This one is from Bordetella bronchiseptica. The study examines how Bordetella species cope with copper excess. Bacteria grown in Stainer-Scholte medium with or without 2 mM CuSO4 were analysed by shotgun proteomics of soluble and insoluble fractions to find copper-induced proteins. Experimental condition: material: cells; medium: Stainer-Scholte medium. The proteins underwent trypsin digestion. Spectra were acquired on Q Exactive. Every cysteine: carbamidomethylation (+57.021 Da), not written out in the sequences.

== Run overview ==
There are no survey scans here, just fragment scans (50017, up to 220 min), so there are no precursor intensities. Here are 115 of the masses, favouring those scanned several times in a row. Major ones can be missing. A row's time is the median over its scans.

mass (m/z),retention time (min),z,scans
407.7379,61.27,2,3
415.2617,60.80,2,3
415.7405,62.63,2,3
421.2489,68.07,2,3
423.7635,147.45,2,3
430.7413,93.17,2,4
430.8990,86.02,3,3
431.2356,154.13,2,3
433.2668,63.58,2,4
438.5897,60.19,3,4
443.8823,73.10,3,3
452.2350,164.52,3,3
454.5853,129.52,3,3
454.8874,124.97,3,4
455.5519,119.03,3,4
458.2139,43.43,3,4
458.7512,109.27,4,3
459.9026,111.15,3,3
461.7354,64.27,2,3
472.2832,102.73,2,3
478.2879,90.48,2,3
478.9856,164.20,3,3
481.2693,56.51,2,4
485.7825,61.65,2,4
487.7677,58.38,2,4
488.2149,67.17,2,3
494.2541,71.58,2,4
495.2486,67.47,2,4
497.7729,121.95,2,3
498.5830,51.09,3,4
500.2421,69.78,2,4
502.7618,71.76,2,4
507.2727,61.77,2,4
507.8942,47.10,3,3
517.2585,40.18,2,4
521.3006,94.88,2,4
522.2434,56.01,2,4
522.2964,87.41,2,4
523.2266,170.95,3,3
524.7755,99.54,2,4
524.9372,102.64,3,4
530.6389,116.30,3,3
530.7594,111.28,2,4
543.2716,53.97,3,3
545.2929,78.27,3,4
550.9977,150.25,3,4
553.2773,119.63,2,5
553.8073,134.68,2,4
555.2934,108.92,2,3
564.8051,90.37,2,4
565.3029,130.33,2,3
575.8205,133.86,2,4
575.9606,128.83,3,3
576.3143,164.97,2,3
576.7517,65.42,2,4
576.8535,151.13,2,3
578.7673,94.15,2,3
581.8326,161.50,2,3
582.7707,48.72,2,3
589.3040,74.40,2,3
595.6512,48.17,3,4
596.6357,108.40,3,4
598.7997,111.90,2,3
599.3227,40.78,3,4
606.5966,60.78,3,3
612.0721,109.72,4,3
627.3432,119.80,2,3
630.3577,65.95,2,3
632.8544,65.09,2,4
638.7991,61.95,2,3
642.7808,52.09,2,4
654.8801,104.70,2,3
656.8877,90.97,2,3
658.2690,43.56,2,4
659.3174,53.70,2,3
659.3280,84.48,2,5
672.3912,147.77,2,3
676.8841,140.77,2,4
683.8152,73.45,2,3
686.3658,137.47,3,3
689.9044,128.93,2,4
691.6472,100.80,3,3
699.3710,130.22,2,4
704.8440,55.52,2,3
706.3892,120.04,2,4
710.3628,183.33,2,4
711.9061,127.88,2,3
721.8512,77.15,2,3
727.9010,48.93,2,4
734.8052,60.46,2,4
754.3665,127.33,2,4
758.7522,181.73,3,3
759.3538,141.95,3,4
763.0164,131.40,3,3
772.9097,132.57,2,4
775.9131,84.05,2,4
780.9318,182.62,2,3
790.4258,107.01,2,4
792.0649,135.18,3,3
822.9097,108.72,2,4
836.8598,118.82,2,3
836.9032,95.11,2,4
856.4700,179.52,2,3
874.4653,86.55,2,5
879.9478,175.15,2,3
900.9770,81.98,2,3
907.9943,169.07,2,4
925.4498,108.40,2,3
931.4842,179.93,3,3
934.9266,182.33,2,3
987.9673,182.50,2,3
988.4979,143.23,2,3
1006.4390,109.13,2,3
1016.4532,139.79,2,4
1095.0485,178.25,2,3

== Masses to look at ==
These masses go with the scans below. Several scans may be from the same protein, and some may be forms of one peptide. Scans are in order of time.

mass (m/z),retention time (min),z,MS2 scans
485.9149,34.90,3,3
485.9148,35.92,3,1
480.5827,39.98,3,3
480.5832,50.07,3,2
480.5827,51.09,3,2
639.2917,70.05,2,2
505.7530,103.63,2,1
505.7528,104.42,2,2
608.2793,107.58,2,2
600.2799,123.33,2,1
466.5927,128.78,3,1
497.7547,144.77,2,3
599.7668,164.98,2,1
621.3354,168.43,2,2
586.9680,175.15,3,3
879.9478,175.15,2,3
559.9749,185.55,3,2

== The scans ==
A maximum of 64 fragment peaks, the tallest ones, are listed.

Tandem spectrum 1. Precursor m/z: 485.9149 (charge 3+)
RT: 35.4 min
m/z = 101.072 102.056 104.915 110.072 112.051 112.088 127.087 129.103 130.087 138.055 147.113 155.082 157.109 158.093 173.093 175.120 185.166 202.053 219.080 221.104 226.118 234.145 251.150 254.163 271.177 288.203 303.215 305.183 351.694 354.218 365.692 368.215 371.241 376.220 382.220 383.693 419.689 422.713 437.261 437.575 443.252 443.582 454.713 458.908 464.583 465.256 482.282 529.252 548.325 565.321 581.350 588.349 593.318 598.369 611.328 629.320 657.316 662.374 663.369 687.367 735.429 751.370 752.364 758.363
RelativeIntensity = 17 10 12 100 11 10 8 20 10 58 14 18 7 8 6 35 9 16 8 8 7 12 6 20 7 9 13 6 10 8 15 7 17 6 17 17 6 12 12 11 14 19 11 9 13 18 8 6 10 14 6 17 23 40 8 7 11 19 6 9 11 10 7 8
Fragment matches: 175.120 y1 +R; 288.203 y2 +L; 548.325 y4 +LM(ox); 662.374 y5 +N; 254.163 b2 +RP; 382.220 b3 +Q; 529.252 b4 +M(ox); 657.316 b5 +Q; 454.713 b7^2 +HN; 157.109 y1-H2O; 158.093 y1-NH3; 271.177 y2-NH3; 371.241 y3-CH4SO; 598.369 y5-CH4SO; 735.429 y6-CH4SO; 465.256 b4-CH4SO; 593.318 b5-CH4SO; 629.320 a5; 464.583 precursor-CH4SO^3; 101.072 imm Q; 110.072 imm H; 112.088 imm R-NH3
Peptide matches:
1. RPQM(ox)QHNLM(ox)LR, probability 0.99

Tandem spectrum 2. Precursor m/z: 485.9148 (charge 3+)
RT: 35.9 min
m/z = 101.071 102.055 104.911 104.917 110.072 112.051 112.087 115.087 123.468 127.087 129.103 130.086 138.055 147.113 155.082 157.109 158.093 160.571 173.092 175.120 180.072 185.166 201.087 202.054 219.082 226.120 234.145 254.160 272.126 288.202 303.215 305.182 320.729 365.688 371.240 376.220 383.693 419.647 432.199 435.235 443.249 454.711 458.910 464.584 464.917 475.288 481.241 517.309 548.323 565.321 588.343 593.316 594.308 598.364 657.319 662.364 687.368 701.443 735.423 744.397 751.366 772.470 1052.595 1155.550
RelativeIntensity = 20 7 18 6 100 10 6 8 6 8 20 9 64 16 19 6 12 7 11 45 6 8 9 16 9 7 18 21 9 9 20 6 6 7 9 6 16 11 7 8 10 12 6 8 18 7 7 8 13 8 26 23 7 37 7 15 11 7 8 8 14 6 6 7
The same precursor as scan 1. Shared peaks include scan 1's b2, b5, b7^2, y1, y2, y4 and y5.
Fragment matches: 175.120 y1 +R; 288.202 y2 +L; 435.235 y3 +M(ox); 548.323 y4 +L; 662.364 y5 +N; 254.160 b2 +RP; 657.319 b5 +QM(ox)Q; 454.711 b7^2 +HN; 157.109 y1-H2O; 158.093 y1-NH3; 371.240 y3-CH4SO; 598.364 y5-CH4SO; 735.423 y6-CH4SO; 593.316 b5-CH4SO; 464.584 precursor-CH4SO^3; 101.071 imm Q; 110.072 imm H; 112.087 imm R-NH3
Peptide matches:
1. RPQM(ox)QHNLM(ox)LR, probability 0.99

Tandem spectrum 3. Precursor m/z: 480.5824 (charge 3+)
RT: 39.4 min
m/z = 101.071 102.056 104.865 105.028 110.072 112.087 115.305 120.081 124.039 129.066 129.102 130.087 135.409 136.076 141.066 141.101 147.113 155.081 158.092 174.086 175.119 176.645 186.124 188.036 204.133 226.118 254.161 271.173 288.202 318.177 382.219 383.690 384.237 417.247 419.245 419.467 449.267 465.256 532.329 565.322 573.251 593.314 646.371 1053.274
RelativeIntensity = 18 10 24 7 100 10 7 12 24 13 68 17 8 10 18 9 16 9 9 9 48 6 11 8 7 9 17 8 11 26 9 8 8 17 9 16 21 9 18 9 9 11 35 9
Compared with scan 2, this peptide measures about 16.00 Da lighter. Shared peaks include scan 2's b2, y1 and y2. Moved by the same mass: scan 2's y3 to 419.245, y4 to 532.329, y5 to 646.371.
Fragment matches: 175.119 y1 +R; 288.202 y2 +L; 419.245 y3 +M; 532.329 y4 +L; 646.371 y5 +N; 254.161 b2 +RP; 382.219 b3 +Q; 158.092 y1-NH3; 271.173 y2-NH3; 465.256 b4-CH4SO; 593.314 b5-CH4SO; 101.071 imm Q; 110.072 imm H; 112.087 imm R-NH3
Peptide matches:
1. RPQM(ox)QHNLMLR, probability 0.99

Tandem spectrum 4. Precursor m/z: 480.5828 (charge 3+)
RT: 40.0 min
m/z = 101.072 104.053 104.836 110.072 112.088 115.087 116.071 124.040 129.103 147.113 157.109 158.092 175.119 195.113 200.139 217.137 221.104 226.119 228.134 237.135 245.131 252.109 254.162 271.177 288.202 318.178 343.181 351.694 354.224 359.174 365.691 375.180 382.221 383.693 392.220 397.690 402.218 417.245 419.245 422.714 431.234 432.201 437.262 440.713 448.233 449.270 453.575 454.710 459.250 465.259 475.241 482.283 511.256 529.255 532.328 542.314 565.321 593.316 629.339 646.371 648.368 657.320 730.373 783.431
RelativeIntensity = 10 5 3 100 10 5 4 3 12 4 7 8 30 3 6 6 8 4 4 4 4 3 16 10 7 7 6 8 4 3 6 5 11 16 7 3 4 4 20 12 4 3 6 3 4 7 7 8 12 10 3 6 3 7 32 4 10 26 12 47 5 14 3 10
Same precursor as scan 3. The peaks in common include that scan's b2, b3, y1, y2, y3, y4 and y5.
Fragment matches: 175.119 y1 +R; 288.202 y2 +L; 419.245 y3 +M; 532.328 y4 +L; 646.371 y5 +N; 783.431 y6 +H; 392.220 y6^2; 254.162 b2 +RP; 382.221 b3 +Q; 529.255 b4 +M(ox); 657.320 b5 +Q; 397.690 b6^2 +H; 454.710 b7^2 +N; 511.256 b8^2 +L; 157.109 y1-H2O; 158.092 y1-NH3; 271.177 y2-NH3; 402.218 y3-NH3; 629.339 y5-NH3; 237.135 b2-NH3; 465.259 b4-CH4SO; 593.316 b5-CH4SO; 730.373 b6-CH4SO; 354.224 a3; 459.250 precursor-CH4SO^3; 200.139 internal-NL-CO; 217.137 internal-LM-CO; 226.119 internal-PQ; 228.134 internal-NL; 245.131 internal-LM; 252.109 internal-HN; 359.174 internal-NLM; 101.072 imm Q; 104.053 imm M; 110.072 imm H; 112.088 imm R-NH3
Peptide matches:
1. RPQM(ox)QHNLMLR, probability 0.99

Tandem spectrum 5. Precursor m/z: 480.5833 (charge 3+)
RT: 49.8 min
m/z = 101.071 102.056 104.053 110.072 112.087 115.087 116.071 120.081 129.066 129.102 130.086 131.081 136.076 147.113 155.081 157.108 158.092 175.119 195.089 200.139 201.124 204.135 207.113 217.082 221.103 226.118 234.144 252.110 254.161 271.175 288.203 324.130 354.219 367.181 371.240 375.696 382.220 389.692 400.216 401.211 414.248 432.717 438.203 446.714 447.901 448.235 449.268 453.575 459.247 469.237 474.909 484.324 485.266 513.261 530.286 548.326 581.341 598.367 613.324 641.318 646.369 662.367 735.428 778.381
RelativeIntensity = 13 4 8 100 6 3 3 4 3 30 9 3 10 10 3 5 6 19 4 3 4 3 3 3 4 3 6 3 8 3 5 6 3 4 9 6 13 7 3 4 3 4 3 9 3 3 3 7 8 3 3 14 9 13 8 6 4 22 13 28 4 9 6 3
Same precursor as scan 4, but 10 min later. A modification may sit on another residue here, which would move the fragments between the two sites. Recurring here: scan 4's b2, b3, y1 and y2.
Fragment matches: 175.119 y1 +R; 288.203 y2 +L; 548.326 y4 +LM(ox); 662.367 y5 +N; 400.216 y6^2 +H; 254.161 b2 +RP; 382.220 b3 +Q; 513.261 b4 +M; 641.318 b5 +Q; 778.381 b6 +H; 389.692 b6^2; 446.714 b7^2 +N; 157.108 y1-H2O; 158.092 y1-NH3; 271.175 y2-NH3; 371.240 y3-CH4SO; 484.324 y4-CH4SO; 598.367 y5-CH4SO; 735.428 y6-CH4SO; 438.203 b7-NH3^2; 485.266 a4; 613.324 a5; 459.247 precursor-CH4SO^3; 474.909 precursor-NH3^3; 226.118 internal-PQ; 252.110 internal-HN; 101.071 imm Q; 104.053 imm M; 110.072 imm H; 112.087 imm R-NH3
Peptide matches:
1. RPQMQHNLM(ox)LR, probability 0.99

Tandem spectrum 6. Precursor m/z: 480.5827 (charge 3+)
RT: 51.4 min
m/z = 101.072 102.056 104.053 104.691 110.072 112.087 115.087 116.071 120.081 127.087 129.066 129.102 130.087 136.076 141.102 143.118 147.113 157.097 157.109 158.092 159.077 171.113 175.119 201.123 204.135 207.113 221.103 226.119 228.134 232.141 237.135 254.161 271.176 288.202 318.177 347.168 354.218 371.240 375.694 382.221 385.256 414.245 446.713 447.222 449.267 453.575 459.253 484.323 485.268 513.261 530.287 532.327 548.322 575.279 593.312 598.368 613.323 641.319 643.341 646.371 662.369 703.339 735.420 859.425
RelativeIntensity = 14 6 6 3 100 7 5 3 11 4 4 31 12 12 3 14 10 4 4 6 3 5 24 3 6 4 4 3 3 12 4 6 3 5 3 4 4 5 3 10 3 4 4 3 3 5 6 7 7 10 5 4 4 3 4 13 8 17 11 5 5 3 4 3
The same precursor as scan 4, but 11 min later. A modification may sit on another residue here, which would move the fragments between the two sites. Shared peaks include that scan's b2, b3, y1 and y2.
Fragment matches: 175.119 y1 +R; 288.202 y2 +L; 548.322 y4 +LM(ox); 662.369 y5 +N; 254.161 b2 +RP; 382.221 b3 +Q; 513.261 b4 +M; 641.319 b5 +Q; 446.713 b7^2 +HN; 157.109 y1-H2O; 158.092 y1-NH3; 271.176 y2-NH3; 371.240 y3-CH4SO; 484.323 y4-CH4SO; 598.368 y5-CH4SO; 237.135 b2-NH3; 485.268 a4; 613.323 a5; 459.253 precursor-CH4SO^3; 226.119 internal-PQ; 228.134 internal-NL; 101.072 imm Q; 104.053 imm M; 110.072 imm H; 112.087 imm R-NH3
Peptide matches:
1. RPQMQHNLM(ox)LR, probability 0.99

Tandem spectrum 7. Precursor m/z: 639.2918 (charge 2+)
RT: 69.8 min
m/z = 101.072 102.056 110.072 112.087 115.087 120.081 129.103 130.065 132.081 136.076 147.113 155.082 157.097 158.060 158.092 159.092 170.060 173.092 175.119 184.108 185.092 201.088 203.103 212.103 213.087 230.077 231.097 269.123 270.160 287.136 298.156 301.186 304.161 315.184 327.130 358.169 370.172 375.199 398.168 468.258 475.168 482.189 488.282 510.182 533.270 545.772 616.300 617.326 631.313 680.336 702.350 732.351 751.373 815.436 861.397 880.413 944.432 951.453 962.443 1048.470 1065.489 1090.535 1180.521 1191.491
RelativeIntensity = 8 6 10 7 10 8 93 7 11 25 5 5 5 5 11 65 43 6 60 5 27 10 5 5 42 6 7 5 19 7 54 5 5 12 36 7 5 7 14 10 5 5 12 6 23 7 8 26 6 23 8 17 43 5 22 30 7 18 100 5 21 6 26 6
Fragment matches: 175.119 y1 +R; 304.161 y2 +E; 375.199 y3 +A; 533.270 y5 +GT; 680.336 y6 +F; 751.373 y7 +A; 880.413 y8 +E; 951.453 y9 +A; 1065.489 y10 +N; 1180.521 y11 +D; 213.087 b2 +PD; 327.130 b3 +N; 398.168 b4 +A; 158.092 y1-NH3; 287.136 y2-NH3; 358.169 y3-NH3; 1048.470 y10-NH3; 510.182 b5-NH3; 185.092 a2; 370.172 a4; 102.056 imm E; 112.087 imm R-NH3; 120.081 imm F
Peptide matches:
1. PDNAEAFGTAER, probability 0.99

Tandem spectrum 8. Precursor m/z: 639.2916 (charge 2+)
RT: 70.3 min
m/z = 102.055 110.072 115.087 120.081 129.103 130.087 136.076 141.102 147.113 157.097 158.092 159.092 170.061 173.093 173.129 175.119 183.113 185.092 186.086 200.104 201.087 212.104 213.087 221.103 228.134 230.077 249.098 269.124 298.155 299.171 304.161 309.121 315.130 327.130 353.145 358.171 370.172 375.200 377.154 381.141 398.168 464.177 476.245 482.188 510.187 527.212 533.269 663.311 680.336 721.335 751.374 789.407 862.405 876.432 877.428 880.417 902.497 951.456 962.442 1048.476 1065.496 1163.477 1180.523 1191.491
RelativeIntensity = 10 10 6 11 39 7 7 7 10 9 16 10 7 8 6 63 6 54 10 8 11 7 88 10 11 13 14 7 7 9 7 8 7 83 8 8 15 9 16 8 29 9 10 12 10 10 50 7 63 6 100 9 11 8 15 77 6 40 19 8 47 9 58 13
Same precursor as scan 7. Shared peaks include that scan's y3, y5, y6, y7, y8, y9, y10 and y11.
Fragment matches: 175.119 y1 +R; 304.161 y2 +E; 375.200 y3 +A; 476.245 y4 +T; 533.269 y5 +G; 680.336 y6 +F; 751.374 y7 +A; 880.417 y8 +E; 951.456 y9 +A; 1065.496 y10 +N; 1180.523 y11 +D; 213.087 b2 +PD; 327.130 b3 +N; 398.168 b4 +A; 527.212 b5 +E; 158.092 y1-NH3; 358.171 y3-NH3; 663.311 y6-NH3; 862.405 y8-H2O; 1048.476 y10-NH3; 309.121 b3-H2O; 381.141 b4-NH3; 510.187 b5-NH3; 185.092 a2; 370.172 a4; 173.093 internal-TA; 186.086 internal-NA; 201.087 internal-AE; 230.077 internal-DN; 315.130 internal-NAE; 102.055 imm E; 120.081 imm F
Peptide matches:
1. PDNAEAFGTAER, probability 0.99

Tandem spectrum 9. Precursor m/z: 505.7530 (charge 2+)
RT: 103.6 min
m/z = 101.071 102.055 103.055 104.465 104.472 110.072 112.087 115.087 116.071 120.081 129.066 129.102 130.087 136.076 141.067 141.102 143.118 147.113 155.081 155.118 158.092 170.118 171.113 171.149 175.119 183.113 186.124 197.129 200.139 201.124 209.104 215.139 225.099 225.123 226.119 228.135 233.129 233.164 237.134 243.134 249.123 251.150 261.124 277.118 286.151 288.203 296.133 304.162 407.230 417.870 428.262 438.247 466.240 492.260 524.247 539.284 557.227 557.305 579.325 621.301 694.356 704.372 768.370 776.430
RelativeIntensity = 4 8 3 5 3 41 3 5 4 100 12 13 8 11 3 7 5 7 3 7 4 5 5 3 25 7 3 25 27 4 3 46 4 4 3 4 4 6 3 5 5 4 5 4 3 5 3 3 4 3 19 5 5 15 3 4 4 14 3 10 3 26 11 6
Fragment matches: 175.119 y1 +R; 288.203 y2 +I; 492.260 y4 +GM(ox); 621.301 y5 +E; 768.370 y6 +F; 243.134 b2 +EI; 158.092 y1-NH3; 428.262 y4-CH4SO; 557.305 y5-CH4SO; 704.372 y6-CH4SO; 225.123 b2-H2O; 102.055 a1; 215.139 a2; 112.087 imm R-NH3; 120.081 imm F
Peptide matches:
1. EIFEGM(ox)IR, probability 0.99

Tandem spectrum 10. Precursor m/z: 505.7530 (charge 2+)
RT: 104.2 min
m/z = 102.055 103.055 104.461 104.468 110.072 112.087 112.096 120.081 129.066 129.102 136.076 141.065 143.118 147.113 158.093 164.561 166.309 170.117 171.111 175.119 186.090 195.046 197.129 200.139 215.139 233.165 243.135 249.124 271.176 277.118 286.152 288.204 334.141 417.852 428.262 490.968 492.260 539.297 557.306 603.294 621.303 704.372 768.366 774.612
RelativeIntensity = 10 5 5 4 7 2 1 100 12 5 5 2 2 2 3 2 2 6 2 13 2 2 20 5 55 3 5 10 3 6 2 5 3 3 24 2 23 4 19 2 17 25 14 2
The same precursor as scan 9. Shared peaks include that scan's b2, y1, y2, y4, y5 and y6.
Fragment matches: 175.119 y1 +R; 288.204 y2 +I; 492.260 y4 +GM(ox); 621.303 y5 +E; 768.366 y6 +F; 243.135 b2 +EI; 158.093 y1-NH3; 271.176 y2-NH3; 428.262 y4-CH4SO; 557.306 y5-CH4SO; 603.294 y5-H2O; 704.372 y6-CH4SO; 102.055 a1; 215.139 a2; 249.124 internal-FE-CO; 277.118 internal-FE; 334.141 internal-FEG; 112.087 imm R-NH3; 120.081 imm F
Peptide matches:
1. EIFEGM(ox)IR, probability 0.99

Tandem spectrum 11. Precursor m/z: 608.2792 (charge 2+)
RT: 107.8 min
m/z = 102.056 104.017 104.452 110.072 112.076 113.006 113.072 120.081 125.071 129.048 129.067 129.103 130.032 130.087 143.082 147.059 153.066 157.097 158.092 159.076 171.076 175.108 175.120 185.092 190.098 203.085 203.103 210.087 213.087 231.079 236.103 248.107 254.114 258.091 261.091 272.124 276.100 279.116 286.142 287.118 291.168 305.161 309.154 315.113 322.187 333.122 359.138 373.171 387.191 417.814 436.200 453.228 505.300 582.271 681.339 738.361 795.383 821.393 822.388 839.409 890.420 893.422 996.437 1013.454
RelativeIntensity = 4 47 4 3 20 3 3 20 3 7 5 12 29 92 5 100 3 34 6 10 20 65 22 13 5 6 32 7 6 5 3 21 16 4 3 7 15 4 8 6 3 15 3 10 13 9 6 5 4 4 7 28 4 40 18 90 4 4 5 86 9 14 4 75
Fragment matches: 175.120 y1 +R; 276.100 b2 +QM(ox); 158.092 y1-NH3; 258.091 b2-H2O; 248.107 a2; 120.081 imm F
Peptide matches:
1. QM(ox)LM(ox)VSGFDR, probability 0.55
2. something unlisted, probability 0.45

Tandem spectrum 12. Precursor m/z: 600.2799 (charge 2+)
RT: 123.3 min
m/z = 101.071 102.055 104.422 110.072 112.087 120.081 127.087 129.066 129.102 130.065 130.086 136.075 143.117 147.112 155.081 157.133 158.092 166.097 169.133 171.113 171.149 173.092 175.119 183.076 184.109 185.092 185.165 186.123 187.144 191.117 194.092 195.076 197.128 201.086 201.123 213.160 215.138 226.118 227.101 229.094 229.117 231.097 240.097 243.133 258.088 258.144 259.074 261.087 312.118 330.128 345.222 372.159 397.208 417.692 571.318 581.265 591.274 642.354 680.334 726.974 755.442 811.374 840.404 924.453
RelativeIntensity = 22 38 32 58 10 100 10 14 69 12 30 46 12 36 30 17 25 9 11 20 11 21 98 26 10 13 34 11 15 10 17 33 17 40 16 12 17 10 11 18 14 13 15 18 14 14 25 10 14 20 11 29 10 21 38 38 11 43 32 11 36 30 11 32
Fragment matches: 175.119 y1 +R; 581.265 y5; 680.334 y6 +V; 811.374 y7 +M; 924.453 y8 +L; 158.092 y1-NH3; 258.088 b2-H2O; 259.074 b2-NH3; 372.159 b3-NH3; 101.071 a1; 591.274 precursor-H2O^2; 112.087 imm R-NH3; 120.081 imm F
Peptide matches:
1. QM(ox)LMVSGFDR, probability 0.99
Probably co-isolated: EAEILAPEVAR (2+), giving 201.086 b2; 330.128 b3; 345.222 y3; 571.318 y5; 642.354 y6; 755.442 y7

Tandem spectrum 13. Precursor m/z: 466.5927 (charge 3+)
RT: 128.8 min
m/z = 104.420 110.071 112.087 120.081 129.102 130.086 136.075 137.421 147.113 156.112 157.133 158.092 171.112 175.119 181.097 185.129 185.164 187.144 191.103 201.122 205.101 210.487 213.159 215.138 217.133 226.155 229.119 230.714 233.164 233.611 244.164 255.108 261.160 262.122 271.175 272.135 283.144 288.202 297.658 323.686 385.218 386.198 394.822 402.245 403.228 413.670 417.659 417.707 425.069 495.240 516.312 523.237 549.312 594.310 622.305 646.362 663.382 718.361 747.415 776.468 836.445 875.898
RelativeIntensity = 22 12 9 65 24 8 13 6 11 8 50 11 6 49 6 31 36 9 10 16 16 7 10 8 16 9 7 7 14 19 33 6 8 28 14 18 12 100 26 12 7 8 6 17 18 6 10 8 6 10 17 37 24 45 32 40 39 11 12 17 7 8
Fragment matches: 175.119 y1 +R; 288.202 y2 +L; 403.228 y3 +D; 516.312 y4 +I; 663.382 y5 +F; 776.468 y6 +I; 272.135 b2 +RD; 205.101 b3^2 +H; 233.611 b4^2 +G; 523.237 b5 +G; 262.122 b5^2; 622.305 b6 +V; 158.092 y1-NH3; 271.175 y2-NH3; 385.218 y3-H2O; 255.108 b2-NH3; 718.361 b7-NH3; 495.240 a5; 594.310 a6; 185.164 internal-VI-CO; 201.122 internal-ID-CO; 213.159 internal-VI; 229.119 internal-ID; 233.164 internal-IF-CO; 261.160 internal-IF; 110.071 imm H; 112.087 imm R-NH3; 120.081 imm F
Peptide matches:
1. RDHGGVIFIDLR, probability 0.99
Probably co-isolated: ALTPFLNR (2+), giving 185.129 b2; 402.245 y3; 549.312 y4; 646.362 y5; 747.415 y6

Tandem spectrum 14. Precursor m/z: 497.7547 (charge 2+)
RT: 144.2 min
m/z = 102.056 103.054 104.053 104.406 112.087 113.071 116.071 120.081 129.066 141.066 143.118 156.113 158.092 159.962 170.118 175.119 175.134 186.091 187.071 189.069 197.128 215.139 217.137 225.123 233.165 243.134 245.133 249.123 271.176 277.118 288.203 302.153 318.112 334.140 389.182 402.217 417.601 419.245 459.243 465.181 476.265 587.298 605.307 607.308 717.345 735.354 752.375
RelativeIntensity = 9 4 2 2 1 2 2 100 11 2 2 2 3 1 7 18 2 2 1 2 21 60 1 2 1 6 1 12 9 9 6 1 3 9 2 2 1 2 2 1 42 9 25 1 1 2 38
Against scan 9, the neutral mass is about 16.00 Da lighter. Shared peaks include scan 9's b2, y1 and y2. Shifted by that mass: that scan's y4 to 476.265, y5 to 605.307, y6 to 752.375.
Fragment matches: 175.119 y1 +R; 288.203 y2 +I; 419.245 y3 +M; 476.265 y4 +G; 605.307 y5 +E; 752.375 y6 +F; 243.134 b2 +EI; 158.092 y1-NH3; 271.176 y2-NH3; 402.217 y3-NH3; 459.243 y4-NH3; 587.298 y5-H2O; 735.354 y6-NH3; 225.123 b2-H2O; 102.056 a1; 215.139 a2; 187.071 internal-EG; 189.069 internal-GM; 217.137 internal-MI-CO; 245.133 internal-MI; 249.123 internal-FE-CO; 277.118 internal-FE; 302.153 internal-GMI; 318.112 internal-EGM; 334.140 internal-FEG; 465.181 internal-FEGM; 104.053 imm M; 112.087 imm R-NH3; 120.081 imm F
Peptide matches:
1. EIFEGMIR, probability 0.99

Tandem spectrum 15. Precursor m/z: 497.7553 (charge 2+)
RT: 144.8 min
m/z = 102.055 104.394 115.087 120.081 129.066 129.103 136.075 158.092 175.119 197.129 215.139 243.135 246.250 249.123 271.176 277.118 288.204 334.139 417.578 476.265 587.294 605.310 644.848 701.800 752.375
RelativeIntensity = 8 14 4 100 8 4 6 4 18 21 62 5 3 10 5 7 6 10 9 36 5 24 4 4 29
The same precursor as scan 14. The peaks in common include scan 14's b2, y1, y2, y4, y5 and y6.
Fragment matches: 175.119 y1 +R; 288.204 y2 +I; 476.265 y4 +GM; 605.310 y5 +E; 752.375 y6 +F; 243.135 b2 +EI; 158.092 y1-NH3; 271.176 y2-NH3; 587.294 y5-H2O; 102.055 a1; 215.139 a2; 249.123 internal-FE-CO; 277.118 internal-FE; 334.139 internal-FEG; 120.081 imm F
Peptide matches:
1. EIFEGMIR, probability 0.99

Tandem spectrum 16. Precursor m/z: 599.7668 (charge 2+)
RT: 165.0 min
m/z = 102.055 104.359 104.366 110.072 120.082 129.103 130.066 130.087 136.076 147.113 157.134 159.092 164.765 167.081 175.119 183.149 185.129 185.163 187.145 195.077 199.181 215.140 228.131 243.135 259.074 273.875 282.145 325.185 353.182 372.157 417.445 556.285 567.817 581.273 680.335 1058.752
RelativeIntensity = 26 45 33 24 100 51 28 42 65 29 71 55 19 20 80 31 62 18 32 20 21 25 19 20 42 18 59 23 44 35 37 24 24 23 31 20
Against scan 12, the neutral mass is about 1.03 Da lighter. Shared peaks include that scan's y1, y5 and y6.
Fragment matches: 175.119 y1 +R; 581.273 y5; 680.335 y6 +V; 259.074 b2 +(pyro)-QM(ox); 372.157 b3 +L; 195.077 b2-CH4SO; 120.082 imm F
Peptide matches:
1. (pyro)-QM(ox)LM(ox)VSGFDR, probability 0.99

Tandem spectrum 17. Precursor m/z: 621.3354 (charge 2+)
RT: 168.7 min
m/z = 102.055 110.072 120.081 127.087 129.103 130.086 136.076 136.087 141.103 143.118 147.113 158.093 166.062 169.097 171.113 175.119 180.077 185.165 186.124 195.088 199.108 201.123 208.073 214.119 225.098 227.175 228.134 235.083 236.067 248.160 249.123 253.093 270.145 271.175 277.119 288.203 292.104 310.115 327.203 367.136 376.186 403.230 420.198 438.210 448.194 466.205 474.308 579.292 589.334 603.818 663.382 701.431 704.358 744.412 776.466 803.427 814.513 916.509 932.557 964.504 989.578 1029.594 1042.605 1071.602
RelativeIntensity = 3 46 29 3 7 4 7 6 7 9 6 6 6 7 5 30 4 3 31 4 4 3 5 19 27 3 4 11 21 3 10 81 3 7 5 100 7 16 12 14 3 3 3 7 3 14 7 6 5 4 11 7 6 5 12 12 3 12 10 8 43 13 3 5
Compared with scan 13, the neutral mass is about 156.10 Da lighter. Shared peaks include that scan's y1, y2, y3, y5 and y6. Moved by the same mass: scan 13's b5 to 367.136 (b4 here), b6 to 466.205 (b5 here).
Fragment matches: 175.119 y1 +R; 288.203 y2 +L; 403.230 y3 +D; 663.382 y5 +FI; 776.466 y6 +I; 932.557 y8 +GV; 989.578 y9 +G; 253.093 b2 +DH; 310.115 b3 +G; 367.136 b4 +G; 466.205 b5 +V; 579.292 b6 +I; 158.093 y1-NH3; 271.175 y2-NH3; 235.083 b2-H2O; 292.104 b3-H2O; 448.194 b5-H2O; 225.098 a2; 438.210 a5; 195.088 internal-HG; 376.186 internal-FID; 110.072 imm H; 120.081 imm F
Peptide matches:
1. DHGGVIFIDLR, probability 0.99
Probably co-isolated: NVLLVDDSIVR (2+), giving 214.119 b2; 327.203 b3; 589.334 y5; 704.358 y6; 803.427 y7; 916.509 y8; 1029.594 y9

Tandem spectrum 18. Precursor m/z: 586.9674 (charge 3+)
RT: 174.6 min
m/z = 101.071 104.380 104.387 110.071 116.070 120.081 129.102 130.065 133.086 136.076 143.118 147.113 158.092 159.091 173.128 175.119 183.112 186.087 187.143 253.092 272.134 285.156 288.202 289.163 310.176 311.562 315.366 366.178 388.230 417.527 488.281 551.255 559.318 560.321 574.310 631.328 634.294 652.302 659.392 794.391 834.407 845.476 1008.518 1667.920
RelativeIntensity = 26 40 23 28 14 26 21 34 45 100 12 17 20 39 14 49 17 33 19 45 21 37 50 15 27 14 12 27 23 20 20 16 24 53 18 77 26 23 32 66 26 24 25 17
Fragment matches: 175.119 y1 +R; 289.163 y2 +N; 388.230 y3 +V; 574.310 y4 +W; 631.328 y5 +G; 794.391 y6 +Y; 1008.518 y8 +TL; 253.092 b2 +DH; 366.178 b3 +L; 551.255 b5 +GQ; 652.302 b6 +T; 158.092 y1-NH3; 272.134 y2-NH3; 634.294 b6-H2O; 834.407 b8-H2O; 186.087 internal-GQ; 101.071 imm Q; 110.071 imm H; 136.076 imm Y; 159.091 imm W
Peptide matches:
1. DHLGQTVTLYGWVNR, probability 0.99

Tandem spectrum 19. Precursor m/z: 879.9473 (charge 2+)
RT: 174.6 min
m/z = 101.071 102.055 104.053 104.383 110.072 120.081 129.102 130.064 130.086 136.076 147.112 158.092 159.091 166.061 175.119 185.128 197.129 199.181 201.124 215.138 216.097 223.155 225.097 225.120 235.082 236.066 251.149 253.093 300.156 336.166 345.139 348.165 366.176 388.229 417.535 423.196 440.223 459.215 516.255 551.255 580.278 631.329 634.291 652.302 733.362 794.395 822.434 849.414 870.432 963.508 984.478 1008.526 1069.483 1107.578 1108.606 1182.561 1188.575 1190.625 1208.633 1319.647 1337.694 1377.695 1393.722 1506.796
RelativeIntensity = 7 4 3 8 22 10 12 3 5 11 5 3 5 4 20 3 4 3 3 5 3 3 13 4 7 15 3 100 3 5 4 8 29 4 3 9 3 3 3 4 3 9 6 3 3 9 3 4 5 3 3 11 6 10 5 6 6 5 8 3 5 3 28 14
Same neutral mass as scan 18, at another charge and at about the same time. Shared peaks include that scan's b3, b5, b6, y1, y3, y5, y6 and y8.
Fragment matches: 175.119 y1 +R; 388.229 y3 +VN; 631.329 y5 +GW; 794.395 y6 +Y; 1008.526 y8 +TL; 1107.578 y9 +V; 1208.633 y10 +T; 1393.722 y12 +GQ; 1506.796 y13 +L; 822.434 y14^2 +H; 253.093 b2 +DH; 366.176 b3 +L; 423.196 b4 +G; 551.255 b5 +Q; 652.302 b6 +T; 158.092 y1-NH3; 1190.625 y10-H2O; 235.082 b2-H2O; 348.165 b3-H2O; 634.291 b6-H2O; 733.362 b7-H2O; 225.097 a2; 197.129 internal-TL-H2O; 201.124 internal-TV; 215.138 internal-TL; 223.155 internal-HL-CO; 251.149 internal-HL; 101.071 imm Q; 110.072 imm H; 136.076 imm Y; 159.091 imm W
Peptide matches:
1. DHLGQTVTLYGWVNR, probability 0.99

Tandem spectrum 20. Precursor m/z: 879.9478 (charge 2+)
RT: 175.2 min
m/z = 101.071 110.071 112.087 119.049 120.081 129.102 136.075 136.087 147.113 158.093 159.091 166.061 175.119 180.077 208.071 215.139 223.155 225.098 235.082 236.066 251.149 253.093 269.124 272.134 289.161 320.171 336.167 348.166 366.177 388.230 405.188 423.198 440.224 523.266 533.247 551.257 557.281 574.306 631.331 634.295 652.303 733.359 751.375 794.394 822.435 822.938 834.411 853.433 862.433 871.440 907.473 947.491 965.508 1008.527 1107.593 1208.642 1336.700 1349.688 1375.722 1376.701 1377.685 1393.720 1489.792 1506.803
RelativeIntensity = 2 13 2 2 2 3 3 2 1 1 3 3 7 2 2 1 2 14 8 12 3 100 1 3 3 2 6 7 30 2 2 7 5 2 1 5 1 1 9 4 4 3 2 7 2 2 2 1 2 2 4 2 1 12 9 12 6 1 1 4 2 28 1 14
The same neutral mass as scan 18, in a different charge state. The peaks in common include scan 18's b6, y1, y2, y3, y4, y5, y6 and y8.
Fragment matches: 175.119 y1 +R; 289.161 y2 +N; 388.230 y3 +V; 574.306 y4 +W; 631.331 y5 +G; 794.394 y6 +Y; 907.473 y7 +L; 1008.527 y8 +T; 1107.593 y9 +V; 1208.642 y10 +T; 1336.700 y11 +Q; 1393.720 y12 +G; 1506.803 y13 +L; 822.435 y14^2 +H; 253.093 b2 +DH; 366.177 b3 +L; 423.198 b4 +G; 551.257 b5 +Q; 652.303 b6 +T; 751.375 b7 +V; 965.508 b9 +TL; 158.093 y1-NH3; 272.134 y2-NH3; 557.281 y4-NH3; 1375.722 y12-H2O; 1376.701 y12-NH3; 235.082 b2-H2O; 348.166 b3-H2O; 405.188 b4-H2O; 533.247 b5-H2O; 634.295 b6-H2O; 733.359 b7-H2O; 834.411 b8-H2O; 947.491 b9-H2O; 225.098 a2; 871.440 precursor-NH3^2; 215.139 internal-TL; 223.155 internal-HL-CO; 251.149 internal-HL; 101.071 imm Q; 110.071 imm H; 112.087 imm R-NH3; 136.075 imm Y; 159.091 imm W; 822.938 y14^2 iso1
Peptide matches:
1. DHLGQTVTLYGWVNR, probability 0.99

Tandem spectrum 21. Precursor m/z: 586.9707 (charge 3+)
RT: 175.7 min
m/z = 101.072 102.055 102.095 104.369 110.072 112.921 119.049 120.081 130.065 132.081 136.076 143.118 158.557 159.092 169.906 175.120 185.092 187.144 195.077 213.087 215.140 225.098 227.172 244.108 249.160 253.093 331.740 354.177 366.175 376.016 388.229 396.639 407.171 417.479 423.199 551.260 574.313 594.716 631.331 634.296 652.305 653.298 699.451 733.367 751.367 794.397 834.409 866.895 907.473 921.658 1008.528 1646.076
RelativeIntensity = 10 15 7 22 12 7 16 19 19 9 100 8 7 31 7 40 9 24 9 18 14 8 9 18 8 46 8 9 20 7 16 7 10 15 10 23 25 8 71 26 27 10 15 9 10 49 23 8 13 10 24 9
Same neutral mass as scan 20, in a different charge state. Recurring here: scan 20's b7, y1, y3, y4, y5, y6, y7 and y8.
Fragment matches: 175.120 y1 +R; 388.229 y3 +VN; 574.313 y4 +W; 631.331 y5 +G; 794.397 y6 +Y; 907.473 y7 +L; 1008.528 y8 +T; 253.093 b2 +DH; 366.175 b3 +L; 423.199 b4 +G; 551.260 b5 +Q; 652.305 b6 +T; 751.367 b7 +V; 634.296 b6-H2O; 733.367 b7-H2O; 834.409 b8-H2O; 225.098 a2; 187.144 internal-TL-CO; 215.140 internal-TL; 244.108 internal-GW; 407.171 internal-YGW; 101.072 imm Q; 110.072 imm H; 136.076 imm Y; 159.092 imm W
Peptide matches:
1. DHLGQTVTLYGWVNR, probability 0.99

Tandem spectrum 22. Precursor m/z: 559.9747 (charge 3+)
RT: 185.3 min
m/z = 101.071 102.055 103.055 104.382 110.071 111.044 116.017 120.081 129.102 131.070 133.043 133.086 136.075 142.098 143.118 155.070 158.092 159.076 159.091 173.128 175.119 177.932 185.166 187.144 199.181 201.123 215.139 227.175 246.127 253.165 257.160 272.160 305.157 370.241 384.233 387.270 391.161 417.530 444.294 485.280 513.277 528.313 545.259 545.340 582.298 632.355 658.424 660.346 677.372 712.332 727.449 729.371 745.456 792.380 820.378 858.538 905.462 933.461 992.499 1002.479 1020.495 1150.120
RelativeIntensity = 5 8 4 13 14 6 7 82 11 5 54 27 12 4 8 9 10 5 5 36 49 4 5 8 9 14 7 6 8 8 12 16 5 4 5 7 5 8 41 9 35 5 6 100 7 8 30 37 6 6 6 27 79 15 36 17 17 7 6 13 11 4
Fragment matches: 175.119 y1 +R; 387.270 y3 +LV; 444.294 y4 +G; 545.340 y5 +T; 658.424 y6 +I; 745.456 y7 +S; 858.538 y8 +I; 384.233 b3 +LRN; 513.277 b4 +E; 660.346 b5 +F; 820.378 b6 +C; 933.461 b7 +I; 1020.495 b8 +S; 158.092 y1-NH3; 257.160 y2-NH3; 370.241 y3-NH3; 528.313 y5-NH3; 727.449 y7-H2O; 253.165 b2-NH3; 1002.479 b8-H2O; 485.280 a4; 632.355 a5; 792.380 a6; 905.462 a7; 992.499 a8; 159.076 internal-TG; 173.128 internal-IS-CO; 187.144 internal-IT-CO; 201.123 internal-IS; 215.139 internal-IT; 272.160 internal-ITG; 391.161 internal-NEF; 102.055 imm E; 120.081 imm F; 133.043 imm C(cam)
Peptide matches:
1. LRNEFCISITGLVR, probability 0.99

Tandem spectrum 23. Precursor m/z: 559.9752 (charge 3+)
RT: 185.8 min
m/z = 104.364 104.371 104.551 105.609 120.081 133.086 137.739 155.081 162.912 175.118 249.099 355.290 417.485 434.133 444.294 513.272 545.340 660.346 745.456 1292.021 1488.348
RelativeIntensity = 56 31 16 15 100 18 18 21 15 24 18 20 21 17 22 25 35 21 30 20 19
The same precursor as scan 22. Shared peaks include that scan's b4, b5, y1, y4, y5 and y7.
Fragment matches: 175.118 y1 +R; 444.294 y4 +GLV; 545.340 y5 +T; 745.456 y7 +SI; 513.272 b4; 660.346 b5 +F; 120.081 imm F
Peptide matches:
1. LRNEFCISITGLVR, probability 0.90

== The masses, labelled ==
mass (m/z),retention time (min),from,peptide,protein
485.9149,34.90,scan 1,RPQM(ox)QHNLM(ox)LR,aspS
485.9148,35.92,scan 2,RPQM(ox)QHNLM(ox)LR,aspS
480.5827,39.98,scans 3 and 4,RPQM(ox)QHNLMLR,aspS
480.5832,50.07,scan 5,RPQMQHNLM(ox)LR,aspS
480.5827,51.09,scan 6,RPQMQHNLM(ox)LR,aspS
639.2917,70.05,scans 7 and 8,PDNAEAFGTAER,aspS
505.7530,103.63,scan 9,EIFEGM(ox)IR,aspS
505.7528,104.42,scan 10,EIFEGM(ox)IR,aspS
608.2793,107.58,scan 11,QM(ox)LM(ox)VSGFDR (uncertain),"aspS, if the peptide is right"
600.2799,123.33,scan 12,QM(ox)LMVSGFDR,aspS
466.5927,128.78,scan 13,RDHGGVIFIDLR,aspS
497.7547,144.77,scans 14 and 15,EIFEGMIR,aspS
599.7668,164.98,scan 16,(pyro)-QM(ox)LM(ox)VSGFDR,aspS
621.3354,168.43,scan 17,DHGGVIFIDLR,aspS
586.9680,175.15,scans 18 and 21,DHLGQTVTLYGWVNR,aspS
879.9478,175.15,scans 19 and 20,DHLGQTVTLYGWVNR,aspS
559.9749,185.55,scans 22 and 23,LRNEFCISITGLVR,aspS

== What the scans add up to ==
- Scans 1, 2, 3, 4, 5, 6, 7, 8, 9, 10, 12, 13, 14, 15, 16, 17, 18, 19, 20, 21, 22 and 23: 8 peptides of Aspartate--tRNA(Asp/Asn) ligase (aspS, Q7WR42). These scans cover residues 12-26, 28-39, 51-76, 132-142, 200-209 and 247-254 of its 596 residues. Scan 11 may belong here too.